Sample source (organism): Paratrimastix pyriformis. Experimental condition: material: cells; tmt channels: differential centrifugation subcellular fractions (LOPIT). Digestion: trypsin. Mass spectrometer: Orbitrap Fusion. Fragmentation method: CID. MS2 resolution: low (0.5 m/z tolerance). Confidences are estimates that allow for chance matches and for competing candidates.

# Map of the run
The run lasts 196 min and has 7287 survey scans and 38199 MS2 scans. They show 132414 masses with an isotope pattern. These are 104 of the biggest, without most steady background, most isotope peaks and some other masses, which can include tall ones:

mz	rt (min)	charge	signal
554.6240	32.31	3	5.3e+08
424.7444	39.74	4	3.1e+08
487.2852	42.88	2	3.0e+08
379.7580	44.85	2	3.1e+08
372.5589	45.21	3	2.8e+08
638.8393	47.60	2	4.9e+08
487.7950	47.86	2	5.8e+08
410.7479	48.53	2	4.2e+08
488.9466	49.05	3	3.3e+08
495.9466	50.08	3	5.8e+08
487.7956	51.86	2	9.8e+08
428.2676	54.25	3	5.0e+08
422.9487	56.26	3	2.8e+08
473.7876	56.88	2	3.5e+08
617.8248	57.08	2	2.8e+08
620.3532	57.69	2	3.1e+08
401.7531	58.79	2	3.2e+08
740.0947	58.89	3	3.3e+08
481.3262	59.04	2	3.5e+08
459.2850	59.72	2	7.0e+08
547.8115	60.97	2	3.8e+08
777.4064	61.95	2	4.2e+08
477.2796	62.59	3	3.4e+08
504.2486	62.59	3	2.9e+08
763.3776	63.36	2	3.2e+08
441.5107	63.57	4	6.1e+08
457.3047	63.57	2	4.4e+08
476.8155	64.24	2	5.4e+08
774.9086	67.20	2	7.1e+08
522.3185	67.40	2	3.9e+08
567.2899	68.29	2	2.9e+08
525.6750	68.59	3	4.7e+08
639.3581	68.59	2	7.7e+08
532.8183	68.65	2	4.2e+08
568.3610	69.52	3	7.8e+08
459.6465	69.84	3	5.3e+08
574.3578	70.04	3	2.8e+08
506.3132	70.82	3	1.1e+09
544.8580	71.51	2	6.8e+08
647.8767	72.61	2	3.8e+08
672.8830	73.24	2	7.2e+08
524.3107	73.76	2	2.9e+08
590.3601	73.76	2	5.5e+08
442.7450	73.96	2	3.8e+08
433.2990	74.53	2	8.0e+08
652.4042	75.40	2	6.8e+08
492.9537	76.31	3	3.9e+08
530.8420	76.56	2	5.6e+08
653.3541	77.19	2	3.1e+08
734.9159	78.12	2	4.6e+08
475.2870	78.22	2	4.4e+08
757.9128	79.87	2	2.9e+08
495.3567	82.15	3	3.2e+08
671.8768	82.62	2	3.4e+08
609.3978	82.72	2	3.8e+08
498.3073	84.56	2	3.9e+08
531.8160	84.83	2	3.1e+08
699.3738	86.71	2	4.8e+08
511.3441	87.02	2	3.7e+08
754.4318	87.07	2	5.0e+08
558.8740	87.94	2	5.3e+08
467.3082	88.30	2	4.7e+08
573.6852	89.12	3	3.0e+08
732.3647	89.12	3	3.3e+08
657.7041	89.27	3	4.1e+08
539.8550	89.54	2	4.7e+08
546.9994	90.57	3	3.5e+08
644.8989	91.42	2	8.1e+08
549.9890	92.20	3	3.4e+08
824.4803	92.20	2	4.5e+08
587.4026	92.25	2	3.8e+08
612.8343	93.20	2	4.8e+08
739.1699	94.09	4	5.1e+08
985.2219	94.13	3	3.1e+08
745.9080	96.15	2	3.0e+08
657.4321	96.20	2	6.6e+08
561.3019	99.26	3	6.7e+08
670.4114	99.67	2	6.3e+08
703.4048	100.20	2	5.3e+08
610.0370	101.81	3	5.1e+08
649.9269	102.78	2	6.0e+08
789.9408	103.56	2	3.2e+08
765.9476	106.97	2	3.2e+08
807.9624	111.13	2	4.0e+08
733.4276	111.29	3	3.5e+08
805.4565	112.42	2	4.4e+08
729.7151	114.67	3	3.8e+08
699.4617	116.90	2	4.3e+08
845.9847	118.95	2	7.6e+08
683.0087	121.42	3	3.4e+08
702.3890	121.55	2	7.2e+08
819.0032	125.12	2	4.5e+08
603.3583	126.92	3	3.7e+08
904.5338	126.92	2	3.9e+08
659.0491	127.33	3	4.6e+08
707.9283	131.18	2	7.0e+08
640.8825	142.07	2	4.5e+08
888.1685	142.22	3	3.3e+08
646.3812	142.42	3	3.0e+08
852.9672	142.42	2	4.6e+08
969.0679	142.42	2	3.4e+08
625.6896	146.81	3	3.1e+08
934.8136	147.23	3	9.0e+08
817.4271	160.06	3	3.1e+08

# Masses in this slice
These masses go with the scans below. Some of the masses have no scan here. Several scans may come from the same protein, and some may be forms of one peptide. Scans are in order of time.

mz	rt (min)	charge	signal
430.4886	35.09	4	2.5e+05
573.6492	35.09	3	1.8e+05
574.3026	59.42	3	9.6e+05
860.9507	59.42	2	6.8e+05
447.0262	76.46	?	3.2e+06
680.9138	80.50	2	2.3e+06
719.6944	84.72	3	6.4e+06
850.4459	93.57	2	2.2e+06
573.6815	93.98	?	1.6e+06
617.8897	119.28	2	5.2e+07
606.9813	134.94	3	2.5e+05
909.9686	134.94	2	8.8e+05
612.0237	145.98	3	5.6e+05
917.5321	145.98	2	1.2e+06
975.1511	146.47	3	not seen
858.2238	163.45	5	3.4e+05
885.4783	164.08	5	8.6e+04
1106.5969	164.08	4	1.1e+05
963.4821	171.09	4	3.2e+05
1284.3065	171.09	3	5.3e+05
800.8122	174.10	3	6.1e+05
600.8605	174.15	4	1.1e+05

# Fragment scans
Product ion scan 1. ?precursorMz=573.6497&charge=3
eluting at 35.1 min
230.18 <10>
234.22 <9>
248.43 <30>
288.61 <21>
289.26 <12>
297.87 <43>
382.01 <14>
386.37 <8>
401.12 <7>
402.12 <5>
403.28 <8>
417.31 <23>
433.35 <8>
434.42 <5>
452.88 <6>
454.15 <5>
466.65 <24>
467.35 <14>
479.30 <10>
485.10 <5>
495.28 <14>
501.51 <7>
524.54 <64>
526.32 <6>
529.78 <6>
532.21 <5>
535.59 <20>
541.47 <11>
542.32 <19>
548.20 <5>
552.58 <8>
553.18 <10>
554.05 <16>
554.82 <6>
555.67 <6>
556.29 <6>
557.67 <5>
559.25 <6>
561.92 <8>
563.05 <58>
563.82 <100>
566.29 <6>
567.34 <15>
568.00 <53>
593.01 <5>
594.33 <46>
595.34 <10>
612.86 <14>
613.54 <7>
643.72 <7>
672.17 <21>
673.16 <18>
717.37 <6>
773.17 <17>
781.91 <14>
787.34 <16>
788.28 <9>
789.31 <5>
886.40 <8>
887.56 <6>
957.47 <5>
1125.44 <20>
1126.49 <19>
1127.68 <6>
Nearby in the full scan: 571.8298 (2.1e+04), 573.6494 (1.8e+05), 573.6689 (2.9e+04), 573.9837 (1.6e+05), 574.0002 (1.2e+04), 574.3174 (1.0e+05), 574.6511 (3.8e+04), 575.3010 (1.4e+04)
Peaks accounted for: b2^2 (248.43), b3^2 (297.87), b5^2 (382.01), b6^2 (417.31), b7^2 (466.65), y8^2 (479.30), b2 (495.28), b8^2 (524.54), y10^2 (563.05), a3 (566.29), parent-18^3 (568.00), b9^2 (593.01), b3 (594.33), b3 isotope (595.34), y11^2 (612.86), y5 (672.17), b12^2 (773.17), y6 (787.34), y6 isotope (788.28), y7 (886.40), y7 isotope (887.56), y8 (957.47), y10 (1125.44)
Proposed peptides: {"HK(tmt)VPAAVDHTMQR": "99%"}

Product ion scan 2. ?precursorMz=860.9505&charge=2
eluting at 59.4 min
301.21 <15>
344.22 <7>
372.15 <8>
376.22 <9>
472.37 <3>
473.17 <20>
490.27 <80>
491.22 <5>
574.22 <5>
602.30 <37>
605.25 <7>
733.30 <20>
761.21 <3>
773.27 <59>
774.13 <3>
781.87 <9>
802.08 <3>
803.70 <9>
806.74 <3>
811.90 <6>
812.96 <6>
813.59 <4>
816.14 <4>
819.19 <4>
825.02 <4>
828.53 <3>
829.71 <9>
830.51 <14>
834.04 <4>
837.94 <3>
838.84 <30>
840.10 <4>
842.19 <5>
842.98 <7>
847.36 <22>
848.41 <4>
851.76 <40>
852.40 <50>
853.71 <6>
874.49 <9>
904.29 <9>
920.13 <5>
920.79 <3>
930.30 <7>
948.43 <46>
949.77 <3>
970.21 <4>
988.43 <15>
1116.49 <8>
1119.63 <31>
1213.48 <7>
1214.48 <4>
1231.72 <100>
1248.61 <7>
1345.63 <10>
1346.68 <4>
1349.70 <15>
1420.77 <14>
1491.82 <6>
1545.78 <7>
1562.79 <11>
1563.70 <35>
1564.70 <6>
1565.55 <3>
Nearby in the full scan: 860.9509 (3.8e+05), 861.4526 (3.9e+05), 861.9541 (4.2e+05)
Peaks accounted for: b1 (301.21), a2 (344.22), b2 (372.15), y1 (376.22), y2-18 (472.37), b3 (473.17), y2 (490.27), y2 isotope (491.22), a4 (574.22), b4 (602.30), y3 (605.25), b5 (733.30), y5 (773.27), y5 isotope (774.13), b6-17 (830.51), b6 (847.36), b6 isotope (848.41), parent-18^2 (852.40), y6 (874.49), b7 (948.43), y7 (988.43), b9 (1116.49), y8 (1119.63), b10-18 (1213.48), b10 (1231.72), y9 (1248.61), b11 (1345.63), b11 isotope (1346.68), y10 (1349.70), y11 (1420.77)
Proposed peptides: {"(tmt)-AATEMNTPADNK(tmt)": "99%"}

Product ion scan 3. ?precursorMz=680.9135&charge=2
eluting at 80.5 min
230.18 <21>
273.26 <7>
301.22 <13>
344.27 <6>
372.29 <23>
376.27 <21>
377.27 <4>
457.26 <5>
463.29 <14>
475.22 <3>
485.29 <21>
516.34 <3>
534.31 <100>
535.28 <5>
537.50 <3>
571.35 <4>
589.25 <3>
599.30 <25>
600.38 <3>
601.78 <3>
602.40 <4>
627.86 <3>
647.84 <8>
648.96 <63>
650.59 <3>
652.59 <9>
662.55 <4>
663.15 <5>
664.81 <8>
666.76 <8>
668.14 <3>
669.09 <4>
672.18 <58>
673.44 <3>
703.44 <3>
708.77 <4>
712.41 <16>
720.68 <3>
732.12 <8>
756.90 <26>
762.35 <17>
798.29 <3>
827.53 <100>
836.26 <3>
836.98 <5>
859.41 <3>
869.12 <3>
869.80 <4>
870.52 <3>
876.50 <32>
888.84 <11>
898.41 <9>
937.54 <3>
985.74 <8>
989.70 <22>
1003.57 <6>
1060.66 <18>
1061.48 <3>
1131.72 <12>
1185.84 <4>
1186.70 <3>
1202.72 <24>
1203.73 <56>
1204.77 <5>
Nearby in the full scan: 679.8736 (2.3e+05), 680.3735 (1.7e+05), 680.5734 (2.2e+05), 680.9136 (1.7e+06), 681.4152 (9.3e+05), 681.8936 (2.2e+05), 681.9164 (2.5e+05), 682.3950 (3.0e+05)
Peaks accounted for: a1 (273.26), b1 (301.22), a2 (344.27), b2 (372.29), y1 (376.27), y1 isotope (377.27), a3 (457.26), y2 (463.29), b3 (485.29), y3-18 (516.34), y3 (534.31), y3 isotope (535.28), a4 (571.35), b4 (599.30), b4 isotope (600.38), y4 (648.96), parent-18^2 (672.18), b5 (712.41), y5 (762.35), b6 (827.53), y6-17 (859.41), a7 (870.52), y6 (876.50), b7 (898.41), y7 (989.70), y8 (1060.66), y8 isotope (1061.48)
Proposed peptides: {"(tmt)-AALNLDASK(tmt)": "99%"}

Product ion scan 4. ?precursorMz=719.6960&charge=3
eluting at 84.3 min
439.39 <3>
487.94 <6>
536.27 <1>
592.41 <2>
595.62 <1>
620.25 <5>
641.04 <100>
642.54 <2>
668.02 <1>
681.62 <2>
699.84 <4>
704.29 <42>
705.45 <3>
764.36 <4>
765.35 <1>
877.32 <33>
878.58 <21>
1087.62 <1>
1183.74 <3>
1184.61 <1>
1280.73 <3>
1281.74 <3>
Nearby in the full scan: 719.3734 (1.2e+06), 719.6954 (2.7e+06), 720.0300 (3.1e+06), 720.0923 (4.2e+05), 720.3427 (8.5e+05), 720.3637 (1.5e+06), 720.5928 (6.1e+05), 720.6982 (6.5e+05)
Peaks accounted for: b6^2 (439.39), b7^2 (487.94), y10^2 (592.41), y11^2 (641.04), b5 (764.36), b5 isotope (765.35), b6 (877.32), y10 (1183.74), y10 isotope (1184.61), y11 (1280.73), y11 isotope (1281.74)
Proposed peptides: {"(tmt)-C(cam)ESTGLPPPQSEIEVER": "60%", "something else": "40%"}

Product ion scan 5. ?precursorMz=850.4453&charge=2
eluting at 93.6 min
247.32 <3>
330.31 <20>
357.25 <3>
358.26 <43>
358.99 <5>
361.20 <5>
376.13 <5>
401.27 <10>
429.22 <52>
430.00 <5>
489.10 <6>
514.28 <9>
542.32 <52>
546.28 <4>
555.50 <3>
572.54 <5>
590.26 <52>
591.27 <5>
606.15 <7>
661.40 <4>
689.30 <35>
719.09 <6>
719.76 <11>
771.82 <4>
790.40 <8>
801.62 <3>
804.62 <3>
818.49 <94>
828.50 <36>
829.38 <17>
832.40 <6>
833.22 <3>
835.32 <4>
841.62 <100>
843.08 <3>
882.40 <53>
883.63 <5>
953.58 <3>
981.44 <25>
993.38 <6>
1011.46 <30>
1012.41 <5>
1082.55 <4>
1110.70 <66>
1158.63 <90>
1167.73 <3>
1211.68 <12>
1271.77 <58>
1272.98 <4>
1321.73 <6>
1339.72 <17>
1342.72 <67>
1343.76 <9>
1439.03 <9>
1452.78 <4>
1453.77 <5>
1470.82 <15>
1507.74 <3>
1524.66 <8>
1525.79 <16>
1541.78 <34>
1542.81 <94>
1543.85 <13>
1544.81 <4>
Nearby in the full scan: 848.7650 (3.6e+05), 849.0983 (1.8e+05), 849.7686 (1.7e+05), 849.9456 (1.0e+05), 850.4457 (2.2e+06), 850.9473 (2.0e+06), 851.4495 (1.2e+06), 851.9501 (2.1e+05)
Peaks accounted for: a1 (330.31), b1 (358.26), y3 (361.20), a2 (401.27), b2 (429.22), a3 (514.28), b3 (542.32), y5 (590.26), y5 isotope (591.27), a4 (661.40), b4 (689.30), a5 (790.40), b5-17 (801.62), b5 (818.49), parent-18^2 (841.62), y7 (882.40), a6 (953.58), b6 (981.44), y8-18 (993.38), y8 (1011.46), y8 isotope (1012.41), a7 (1082.55), b7 (1110.70), y9 (1158.63), b8 (1211.68), y10 (1271.77), b9-18 (1321.73), b9 (1339.72), y11 (1342.72), y11 isotope (1343.76), b10 (1439.03), b11-18 (1507.74), b11 (1525.79)
Proposed peptides: {"(tmt)-QALFEYETQVSR": "99%"}

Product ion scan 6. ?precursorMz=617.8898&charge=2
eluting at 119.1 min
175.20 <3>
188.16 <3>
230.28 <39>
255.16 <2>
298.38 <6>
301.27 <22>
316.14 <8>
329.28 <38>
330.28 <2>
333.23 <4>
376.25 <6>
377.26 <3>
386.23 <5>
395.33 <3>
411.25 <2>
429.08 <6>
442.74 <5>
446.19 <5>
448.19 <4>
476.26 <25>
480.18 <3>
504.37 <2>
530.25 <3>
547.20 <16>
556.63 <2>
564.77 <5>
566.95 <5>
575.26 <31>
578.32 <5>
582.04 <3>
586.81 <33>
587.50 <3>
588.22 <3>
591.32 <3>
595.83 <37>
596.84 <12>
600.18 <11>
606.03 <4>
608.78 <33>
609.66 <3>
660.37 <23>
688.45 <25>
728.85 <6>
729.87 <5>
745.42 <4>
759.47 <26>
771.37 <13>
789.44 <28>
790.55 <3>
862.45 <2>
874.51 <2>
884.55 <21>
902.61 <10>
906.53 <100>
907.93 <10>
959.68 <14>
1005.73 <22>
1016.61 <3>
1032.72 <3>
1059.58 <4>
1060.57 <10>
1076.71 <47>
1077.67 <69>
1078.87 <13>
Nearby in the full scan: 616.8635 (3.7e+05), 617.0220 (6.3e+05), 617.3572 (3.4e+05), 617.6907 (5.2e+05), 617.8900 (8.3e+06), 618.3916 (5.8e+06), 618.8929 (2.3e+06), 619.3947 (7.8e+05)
Peaks accounted for: y1 (175.20), a1 (301.27), y3-17 (316.14), b1 (329.28), y3 (333.23), y4 (446.19), a2 (448.19), b2 (476.26), y5-17 (530.25), y5 (547.20), b3 (575.26), parent-18^2 (608.78), y6 (660.37), b4 (688.45), y7 (759.47), b5-18 (771.37), b5 (789.44), b5 isotope (790.55), a6 (874.51), b6-18 (884.55), b6 (902.61), y8 (906.53), b7 (959.68), b8 (1060.57)
Proposed peptides: {"(tmt)-VFVLTLGTR": "99%"}

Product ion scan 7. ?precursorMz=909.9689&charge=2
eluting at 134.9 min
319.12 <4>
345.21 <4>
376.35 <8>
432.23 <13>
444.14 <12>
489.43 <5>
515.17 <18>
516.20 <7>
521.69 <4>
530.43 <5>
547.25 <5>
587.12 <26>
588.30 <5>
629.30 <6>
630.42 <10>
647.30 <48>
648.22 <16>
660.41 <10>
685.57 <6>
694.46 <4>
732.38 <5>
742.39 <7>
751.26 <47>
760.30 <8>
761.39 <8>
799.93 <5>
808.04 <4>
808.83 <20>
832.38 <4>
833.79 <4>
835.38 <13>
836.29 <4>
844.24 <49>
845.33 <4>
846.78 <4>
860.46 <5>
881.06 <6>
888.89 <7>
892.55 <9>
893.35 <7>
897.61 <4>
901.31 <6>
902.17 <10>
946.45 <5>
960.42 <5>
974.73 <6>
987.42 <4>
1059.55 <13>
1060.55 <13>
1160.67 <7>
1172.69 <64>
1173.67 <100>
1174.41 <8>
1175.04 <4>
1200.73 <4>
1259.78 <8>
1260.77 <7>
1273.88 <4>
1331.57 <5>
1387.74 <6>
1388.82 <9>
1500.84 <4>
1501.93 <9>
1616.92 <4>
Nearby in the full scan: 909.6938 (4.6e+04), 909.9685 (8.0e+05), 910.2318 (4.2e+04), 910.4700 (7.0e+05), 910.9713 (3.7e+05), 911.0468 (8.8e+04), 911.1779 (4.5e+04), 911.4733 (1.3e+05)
Peaks accounted for: y3 (319.12), b1 (345.21), y4 (432.23), b2 (444.14), y6-18 (629.30), y6 (647.30), y6 isotope (648.22), y7-18 (742.39), y7 (760.30), b6 (832.38), b7 (946.45), y9 (987.42), b8 (1059.55), b9 (1172.69), b10 (1259.78), b10 isotope (1260.77), b11 (1387.74), b12 (1500.84)
Proposed peptides: {"(tmt)-DVTGTENLISQLDAN": "99%"}

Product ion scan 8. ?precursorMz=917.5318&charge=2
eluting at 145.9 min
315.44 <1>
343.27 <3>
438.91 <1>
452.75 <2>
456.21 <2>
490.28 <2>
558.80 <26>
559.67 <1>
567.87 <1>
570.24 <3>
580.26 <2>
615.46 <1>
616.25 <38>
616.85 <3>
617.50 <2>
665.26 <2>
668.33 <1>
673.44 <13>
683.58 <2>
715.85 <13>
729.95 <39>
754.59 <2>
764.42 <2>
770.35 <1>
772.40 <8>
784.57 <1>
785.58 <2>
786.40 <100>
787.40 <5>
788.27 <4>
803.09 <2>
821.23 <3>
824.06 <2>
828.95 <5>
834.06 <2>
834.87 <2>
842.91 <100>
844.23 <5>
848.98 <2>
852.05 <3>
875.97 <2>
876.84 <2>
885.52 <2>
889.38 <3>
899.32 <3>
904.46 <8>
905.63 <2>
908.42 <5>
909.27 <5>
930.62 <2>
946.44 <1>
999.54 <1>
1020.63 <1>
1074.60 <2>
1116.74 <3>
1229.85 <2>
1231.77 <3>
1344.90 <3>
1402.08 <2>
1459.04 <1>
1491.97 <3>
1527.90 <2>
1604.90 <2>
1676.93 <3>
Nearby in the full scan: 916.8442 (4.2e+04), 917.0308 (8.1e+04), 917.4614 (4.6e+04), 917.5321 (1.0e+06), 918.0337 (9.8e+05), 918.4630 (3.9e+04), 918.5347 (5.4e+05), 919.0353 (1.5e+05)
Peaks accounted for: b1 (343.27), b6^2 (558.80), b7^2 (616.25), b9^2 (729.95), b10^2 (786.40), b11^2 (842.91), b4 (904.46), b4 isotope (905.63), y8 (930.62), b6 (1116.74), b7 (1231.77), y10 (1344.90), y11 (1491.97)
Proposed peptides: {"(tmt)-LFGK(tmt)PDDNLLIM": "99%"}

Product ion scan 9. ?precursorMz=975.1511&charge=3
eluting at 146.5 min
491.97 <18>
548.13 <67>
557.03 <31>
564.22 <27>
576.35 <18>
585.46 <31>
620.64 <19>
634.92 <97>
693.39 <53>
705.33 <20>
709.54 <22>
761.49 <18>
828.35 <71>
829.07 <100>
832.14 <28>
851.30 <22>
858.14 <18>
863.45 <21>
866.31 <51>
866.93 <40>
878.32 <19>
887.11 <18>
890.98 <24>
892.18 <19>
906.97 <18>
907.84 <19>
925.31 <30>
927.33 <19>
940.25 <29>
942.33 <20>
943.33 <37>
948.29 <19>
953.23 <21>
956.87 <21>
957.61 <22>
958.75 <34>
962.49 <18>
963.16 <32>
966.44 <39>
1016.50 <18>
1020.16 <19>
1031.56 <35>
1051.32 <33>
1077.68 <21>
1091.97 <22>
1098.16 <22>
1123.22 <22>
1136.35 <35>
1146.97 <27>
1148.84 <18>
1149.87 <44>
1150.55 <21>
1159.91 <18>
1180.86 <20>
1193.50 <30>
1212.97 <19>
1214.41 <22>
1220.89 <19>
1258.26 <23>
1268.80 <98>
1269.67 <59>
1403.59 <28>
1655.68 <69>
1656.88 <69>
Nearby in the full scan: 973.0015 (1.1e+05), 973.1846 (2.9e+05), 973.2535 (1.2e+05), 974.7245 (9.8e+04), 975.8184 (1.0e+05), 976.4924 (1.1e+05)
Peaks accounted for: nothing assigned
Proposed peptides: unidentified

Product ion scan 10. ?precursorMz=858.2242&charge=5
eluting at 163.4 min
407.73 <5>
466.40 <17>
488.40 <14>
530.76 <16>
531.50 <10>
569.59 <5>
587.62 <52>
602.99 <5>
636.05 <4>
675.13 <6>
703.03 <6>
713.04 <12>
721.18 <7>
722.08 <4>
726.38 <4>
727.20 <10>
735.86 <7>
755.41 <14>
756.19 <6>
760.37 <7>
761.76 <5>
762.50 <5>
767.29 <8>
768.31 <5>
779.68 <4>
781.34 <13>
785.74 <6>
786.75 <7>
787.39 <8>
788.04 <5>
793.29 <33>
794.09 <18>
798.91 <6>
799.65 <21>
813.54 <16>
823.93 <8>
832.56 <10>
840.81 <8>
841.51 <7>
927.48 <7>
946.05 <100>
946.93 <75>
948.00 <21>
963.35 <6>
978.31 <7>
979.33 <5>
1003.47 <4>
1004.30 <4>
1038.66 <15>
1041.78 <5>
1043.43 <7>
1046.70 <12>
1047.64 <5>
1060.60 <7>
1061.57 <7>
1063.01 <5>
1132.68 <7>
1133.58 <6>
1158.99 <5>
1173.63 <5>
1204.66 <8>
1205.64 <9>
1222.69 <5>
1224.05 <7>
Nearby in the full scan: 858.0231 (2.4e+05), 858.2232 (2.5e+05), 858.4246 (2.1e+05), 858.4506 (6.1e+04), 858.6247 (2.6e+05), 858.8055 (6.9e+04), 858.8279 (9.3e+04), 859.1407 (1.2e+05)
Peaks accounted for: nothing assigned
Proposed peptides: not identified

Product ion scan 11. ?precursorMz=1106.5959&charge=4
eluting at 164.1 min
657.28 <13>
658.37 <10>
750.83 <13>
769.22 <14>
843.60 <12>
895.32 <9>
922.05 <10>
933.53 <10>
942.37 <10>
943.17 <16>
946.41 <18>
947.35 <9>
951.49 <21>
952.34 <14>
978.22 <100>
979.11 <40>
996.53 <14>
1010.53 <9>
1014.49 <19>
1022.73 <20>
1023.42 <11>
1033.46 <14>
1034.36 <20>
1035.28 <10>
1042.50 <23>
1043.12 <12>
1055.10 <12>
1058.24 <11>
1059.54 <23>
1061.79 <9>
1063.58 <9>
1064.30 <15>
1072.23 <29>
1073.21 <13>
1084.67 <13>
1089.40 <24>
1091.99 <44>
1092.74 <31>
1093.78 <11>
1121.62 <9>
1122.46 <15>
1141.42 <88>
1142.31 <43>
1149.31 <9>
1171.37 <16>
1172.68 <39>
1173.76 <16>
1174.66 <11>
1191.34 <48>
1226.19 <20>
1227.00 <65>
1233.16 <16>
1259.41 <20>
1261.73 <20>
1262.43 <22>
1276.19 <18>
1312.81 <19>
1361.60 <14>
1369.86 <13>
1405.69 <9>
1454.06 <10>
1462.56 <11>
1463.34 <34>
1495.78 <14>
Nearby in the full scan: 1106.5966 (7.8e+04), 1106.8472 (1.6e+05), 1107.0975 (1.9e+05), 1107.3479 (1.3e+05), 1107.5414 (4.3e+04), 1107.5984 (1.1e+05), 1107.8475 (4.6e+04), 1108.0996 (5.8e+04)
Relative to scan 7, this peptide measures about 2604.43 Da heavier. Shared peaks include that scan's b7, b8 and b9.
Peaks accounted for: y4 (657.28), b7 (946.41), b7 isotope (947.35), y16^2 (978.22), b8-17 or y17^2 (1042.50), b8 (1059.54), b19^2 (1072.23), b20^2 (1121.62), y30^3 (1122.46), y19^2 (1141.42), b21^2 (1171.37), b9 (1172.68), b9 isotope (1173.76), y21^2 or b22-18^2 (1226.19), y22^2 (1261.73), y26^2 (1462.56)
Proposed peptides: {"(tmt)-DVTGTENLISQLDANTAAVVVQNPTVFGHVIDM(ox)APLAK(tmt)": "90%"}

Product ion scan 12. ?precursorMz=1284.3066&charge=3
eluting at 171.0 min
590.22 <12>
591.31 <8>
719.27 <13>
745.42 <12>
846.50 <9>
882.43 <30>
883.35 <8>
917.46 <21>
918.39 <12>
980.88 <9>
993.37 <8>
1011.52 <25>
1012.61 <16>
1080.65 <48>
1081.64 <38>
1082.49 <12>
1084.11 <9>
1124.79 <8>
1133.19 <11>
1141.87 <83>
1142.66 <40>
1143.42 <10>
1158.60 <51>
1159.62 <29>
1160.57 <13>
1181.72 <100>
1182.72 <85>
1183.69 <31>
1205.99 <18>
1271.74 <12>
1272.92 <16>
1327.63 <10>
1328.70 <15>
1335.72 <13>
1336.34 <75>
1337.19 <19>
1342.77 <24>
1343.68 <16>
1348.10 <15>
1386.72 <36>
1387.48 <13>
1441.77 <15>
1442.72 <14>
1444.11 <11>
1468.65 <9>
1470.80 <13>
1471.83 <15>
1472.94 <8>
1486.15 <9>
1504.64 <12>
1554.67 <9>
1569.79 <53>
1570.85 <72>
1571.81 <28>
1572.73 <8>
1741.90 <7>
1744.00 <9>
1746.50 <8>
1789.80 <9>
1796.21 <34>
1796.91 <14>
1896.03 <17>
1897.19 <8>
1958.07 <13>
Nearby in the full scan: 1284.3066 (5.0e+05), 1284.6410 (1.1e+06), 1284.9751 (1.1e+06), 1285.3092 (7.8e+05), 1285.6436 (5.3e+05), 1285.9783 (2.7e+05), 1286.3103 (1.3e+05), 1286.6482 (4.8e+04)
Relative to scan 5, this peptide measures about 2151.02 Da heavier. Shared peaks include that scan's y7, y8, y9, y10 and y11.
Peaks accounted for: y6 (719.27), b4 (745.42), b5 (846.50), y7 (882.43), y7 isotope (883.35), b6 (917.46), b6 isotope (918.39), y8-18 (993.37), y8 (1011.52), y8 isotope (1012.61), b7 (1080.65), b7 isotope (1081.64), b17^2 or y19-18^2 (1084.11), y20^2 (1141.87), y9 (1158.60), y9 isotope (1159.62), b8 (1181.72), b8 isotope (1182.72), y21^2 (1205.99), y10 (1271.74), y23^2 (1335.72), y11 (1342.77), y11 isotope (1343.68), b10 (1441.77), b10 isotope (1442.72), y12 (1470.80), y12 isotope (1471.83), b11 (1569.79), y15 (1741.90)
Proposed peptides: {"(tmt)-SEWLTAYTPYQPEVSQGTLQALFEYETQVSR": "99%"}

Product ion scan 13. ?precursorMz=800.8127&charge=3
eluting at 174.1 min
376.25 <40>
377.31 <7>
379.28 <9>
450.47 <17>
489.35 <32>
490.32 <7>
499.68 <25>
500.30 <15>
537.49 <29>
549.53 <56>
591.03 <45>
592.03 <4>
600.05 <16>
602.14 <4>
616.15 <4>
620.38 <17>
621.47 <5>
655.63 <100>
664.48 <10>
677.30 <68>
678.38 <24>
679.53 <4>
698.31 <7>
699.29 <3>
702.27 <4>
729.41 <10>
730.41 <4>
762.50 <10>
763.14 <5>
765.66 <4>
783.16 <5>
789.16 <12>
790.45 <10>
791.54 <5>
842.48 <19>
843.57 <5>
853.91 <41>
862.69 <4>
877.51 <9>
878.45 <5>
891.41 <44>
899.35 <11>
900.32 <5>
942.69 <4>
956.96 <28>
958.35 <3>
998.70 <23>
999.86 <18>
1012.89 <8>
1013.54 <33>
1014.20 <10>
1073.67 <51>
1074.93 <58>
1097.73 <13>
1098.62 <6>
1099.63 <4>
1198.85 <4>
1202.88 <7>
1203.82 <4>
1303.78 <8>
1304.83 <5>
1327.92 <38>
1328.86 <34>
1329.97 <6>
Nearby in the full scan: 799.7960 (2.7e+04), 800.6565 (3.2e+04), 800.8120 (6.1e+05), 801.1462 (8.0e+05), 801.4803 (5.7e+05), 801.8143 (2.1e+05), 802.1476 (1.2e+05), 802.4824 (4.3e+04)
Peaks accounted for: y1 (376.25), y1 isotope (377.31), b7^2 (450.47), y2 (489.35), y2 isotope (490.32), y8^2 (537.49), b9^2 (549.53), b10-18^2 (591.03), b10^2 (600.05), y9^2 (602.14), y3 (620.38), y3 isotope (621.47), b11-18^2 (655.63), b11^2 (664.48), y4 (677.30), y4 isotope (678.38), b5 (729.41), b5 isotope (730.41), b13^2 (762.50), y5 (790.45), y5 isotope (791.54), b6 (842.48), b6 isotope (843.57), b15^2 (862.69), y6 (877.51), y6 isotope (878.45), b16^2 (891.41), b17^2 (956.96), b8 (998.70), b8 isotope (999.86), b18^2 (1013.54), y8 (1073.67), b9 (1097.73), b9 isotope (1098.62), b10 (1198.85), y10 (1303.78), y10 isotope (1304.83)
Proposed peptides: {"(tmt)-N(deam)GTLLIGVVTEPVSLGMIK(tmt)": "90%"}

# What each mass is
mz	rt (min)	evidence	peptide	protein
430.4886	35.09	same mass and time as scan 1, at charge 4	HK(tmt)VPAAVDHTMQR	glycine dehydrogenase (aminomethyl-transferring) (B0F465)
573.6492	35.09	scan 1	HK(tmt)VPAAVDHTMQR	glycine dehydrogenase (aminomethyl-transferring) (B0F465)
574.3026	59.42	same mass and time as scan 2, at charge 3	(tmt)-AATEMNTPADNK(tmt)	glycine dehydrogenase (aminomethyl-transferring) (B0F465)
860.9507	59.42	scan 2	(tmt)-AATEMNTPADNK(tmt)	glycine dehydrogenase (aminomethyl-transferring) (B0F465)
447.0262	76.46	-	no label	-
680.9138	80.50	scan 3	(tmt)-AALNLDASK(tmt)	glycine dehydrogenase (aminomethyl-transferring) (B0F465)
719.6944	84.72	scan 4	(tmt)-C(cam)ESTGLPPPQSEIEVER (uncertain)	glycine dehydrogenase (aminomethyl-transferring) (B0F465), if the peptide is right
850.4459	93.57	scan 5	(tmt)-QALFEYETQVSR	glycine dehydrogenase (aminomethyl-transferring) (B0F465)
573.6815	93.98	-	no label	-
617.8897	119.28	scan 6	(tmt)-VFVLTLGTR	glycine dehydrogenase (aminomethyl-transferring) (B0F465)
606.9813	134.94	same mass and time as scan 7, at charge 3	(tmt)-DVTGTENLISQLDAN	glycine dehydrogenase (aminomethyl-transferring) (B0F465)
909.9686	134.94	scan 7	(tmt)-DVTGTENLISQLDAN	glycine dehydrogenase (aminomethyl-transferring) (B0F465)
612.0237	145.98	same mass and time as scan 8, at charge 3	(tmt)-LFGK(tmt)PDDNLLIM	glycine dehydrogenase (aminomethyl-transferring) (B0F465)
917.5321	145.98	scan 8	(tmt)-LFGK(tmt)PDDNLLIM	glycine dehydrogenase (aminomethyl-transferring) (B0F465)
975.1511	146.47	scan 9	no label	-
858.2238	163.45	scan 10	no label	-
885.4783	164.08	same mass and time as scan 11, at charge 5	(tmt)-DVTGTENLISQLDANTAAVVVQNPTVFGHVIDM(ox)APLAK(tmt)	glycine dehydrogenase (aminomethyl-transferring) (B0F465)
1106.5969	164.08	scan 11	(tmt)-DVTGTENLISQLDANTAAVVVQNPTVFGHVIDM(ox)APLAK(tmt)	glycine dehydrogenase (aminomethyl-transferring) (B0F465)
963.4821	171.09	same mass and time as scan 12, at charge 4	(tmt)-SEWLTAYTPYQPEVSQGTLQALFEYETQVSR	glycine dehydrogenase (aminomethyl-transferring) (B0F465)
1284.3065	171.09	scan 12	(tmt)-SEWLTAYTPYQPEVSQGTLQALFEYETQVSR	glycine dehydrogenase (aminomethyl-transferring) (B0F465)
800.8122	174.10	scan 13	(tmt)-N(deam)GTLLIGVVTEPVSLGMIK(tmt)	glycine dehydrogenase (aminomethyl-transferring) (B0F465)
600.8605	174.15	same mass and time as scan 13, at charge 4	(tmt)-N(deam)GTLLIGVVTEPVSLGMIK(tmt)	glycine dehydrogenase (aminomethyl-transferring) (B0F465)

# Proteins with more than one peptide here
- Scans 1, 2, 3, 5, 6, 7, 8, 11, 12 and 13: 10 peptides of glycine dehydrogenase (aminomethyl-transferring) (B0F465). These scans cover residues 72-80, 92-135, 202-239, 244-262, 319-327 and 429-452 of its 462 residues. Scan 4 may belong here too.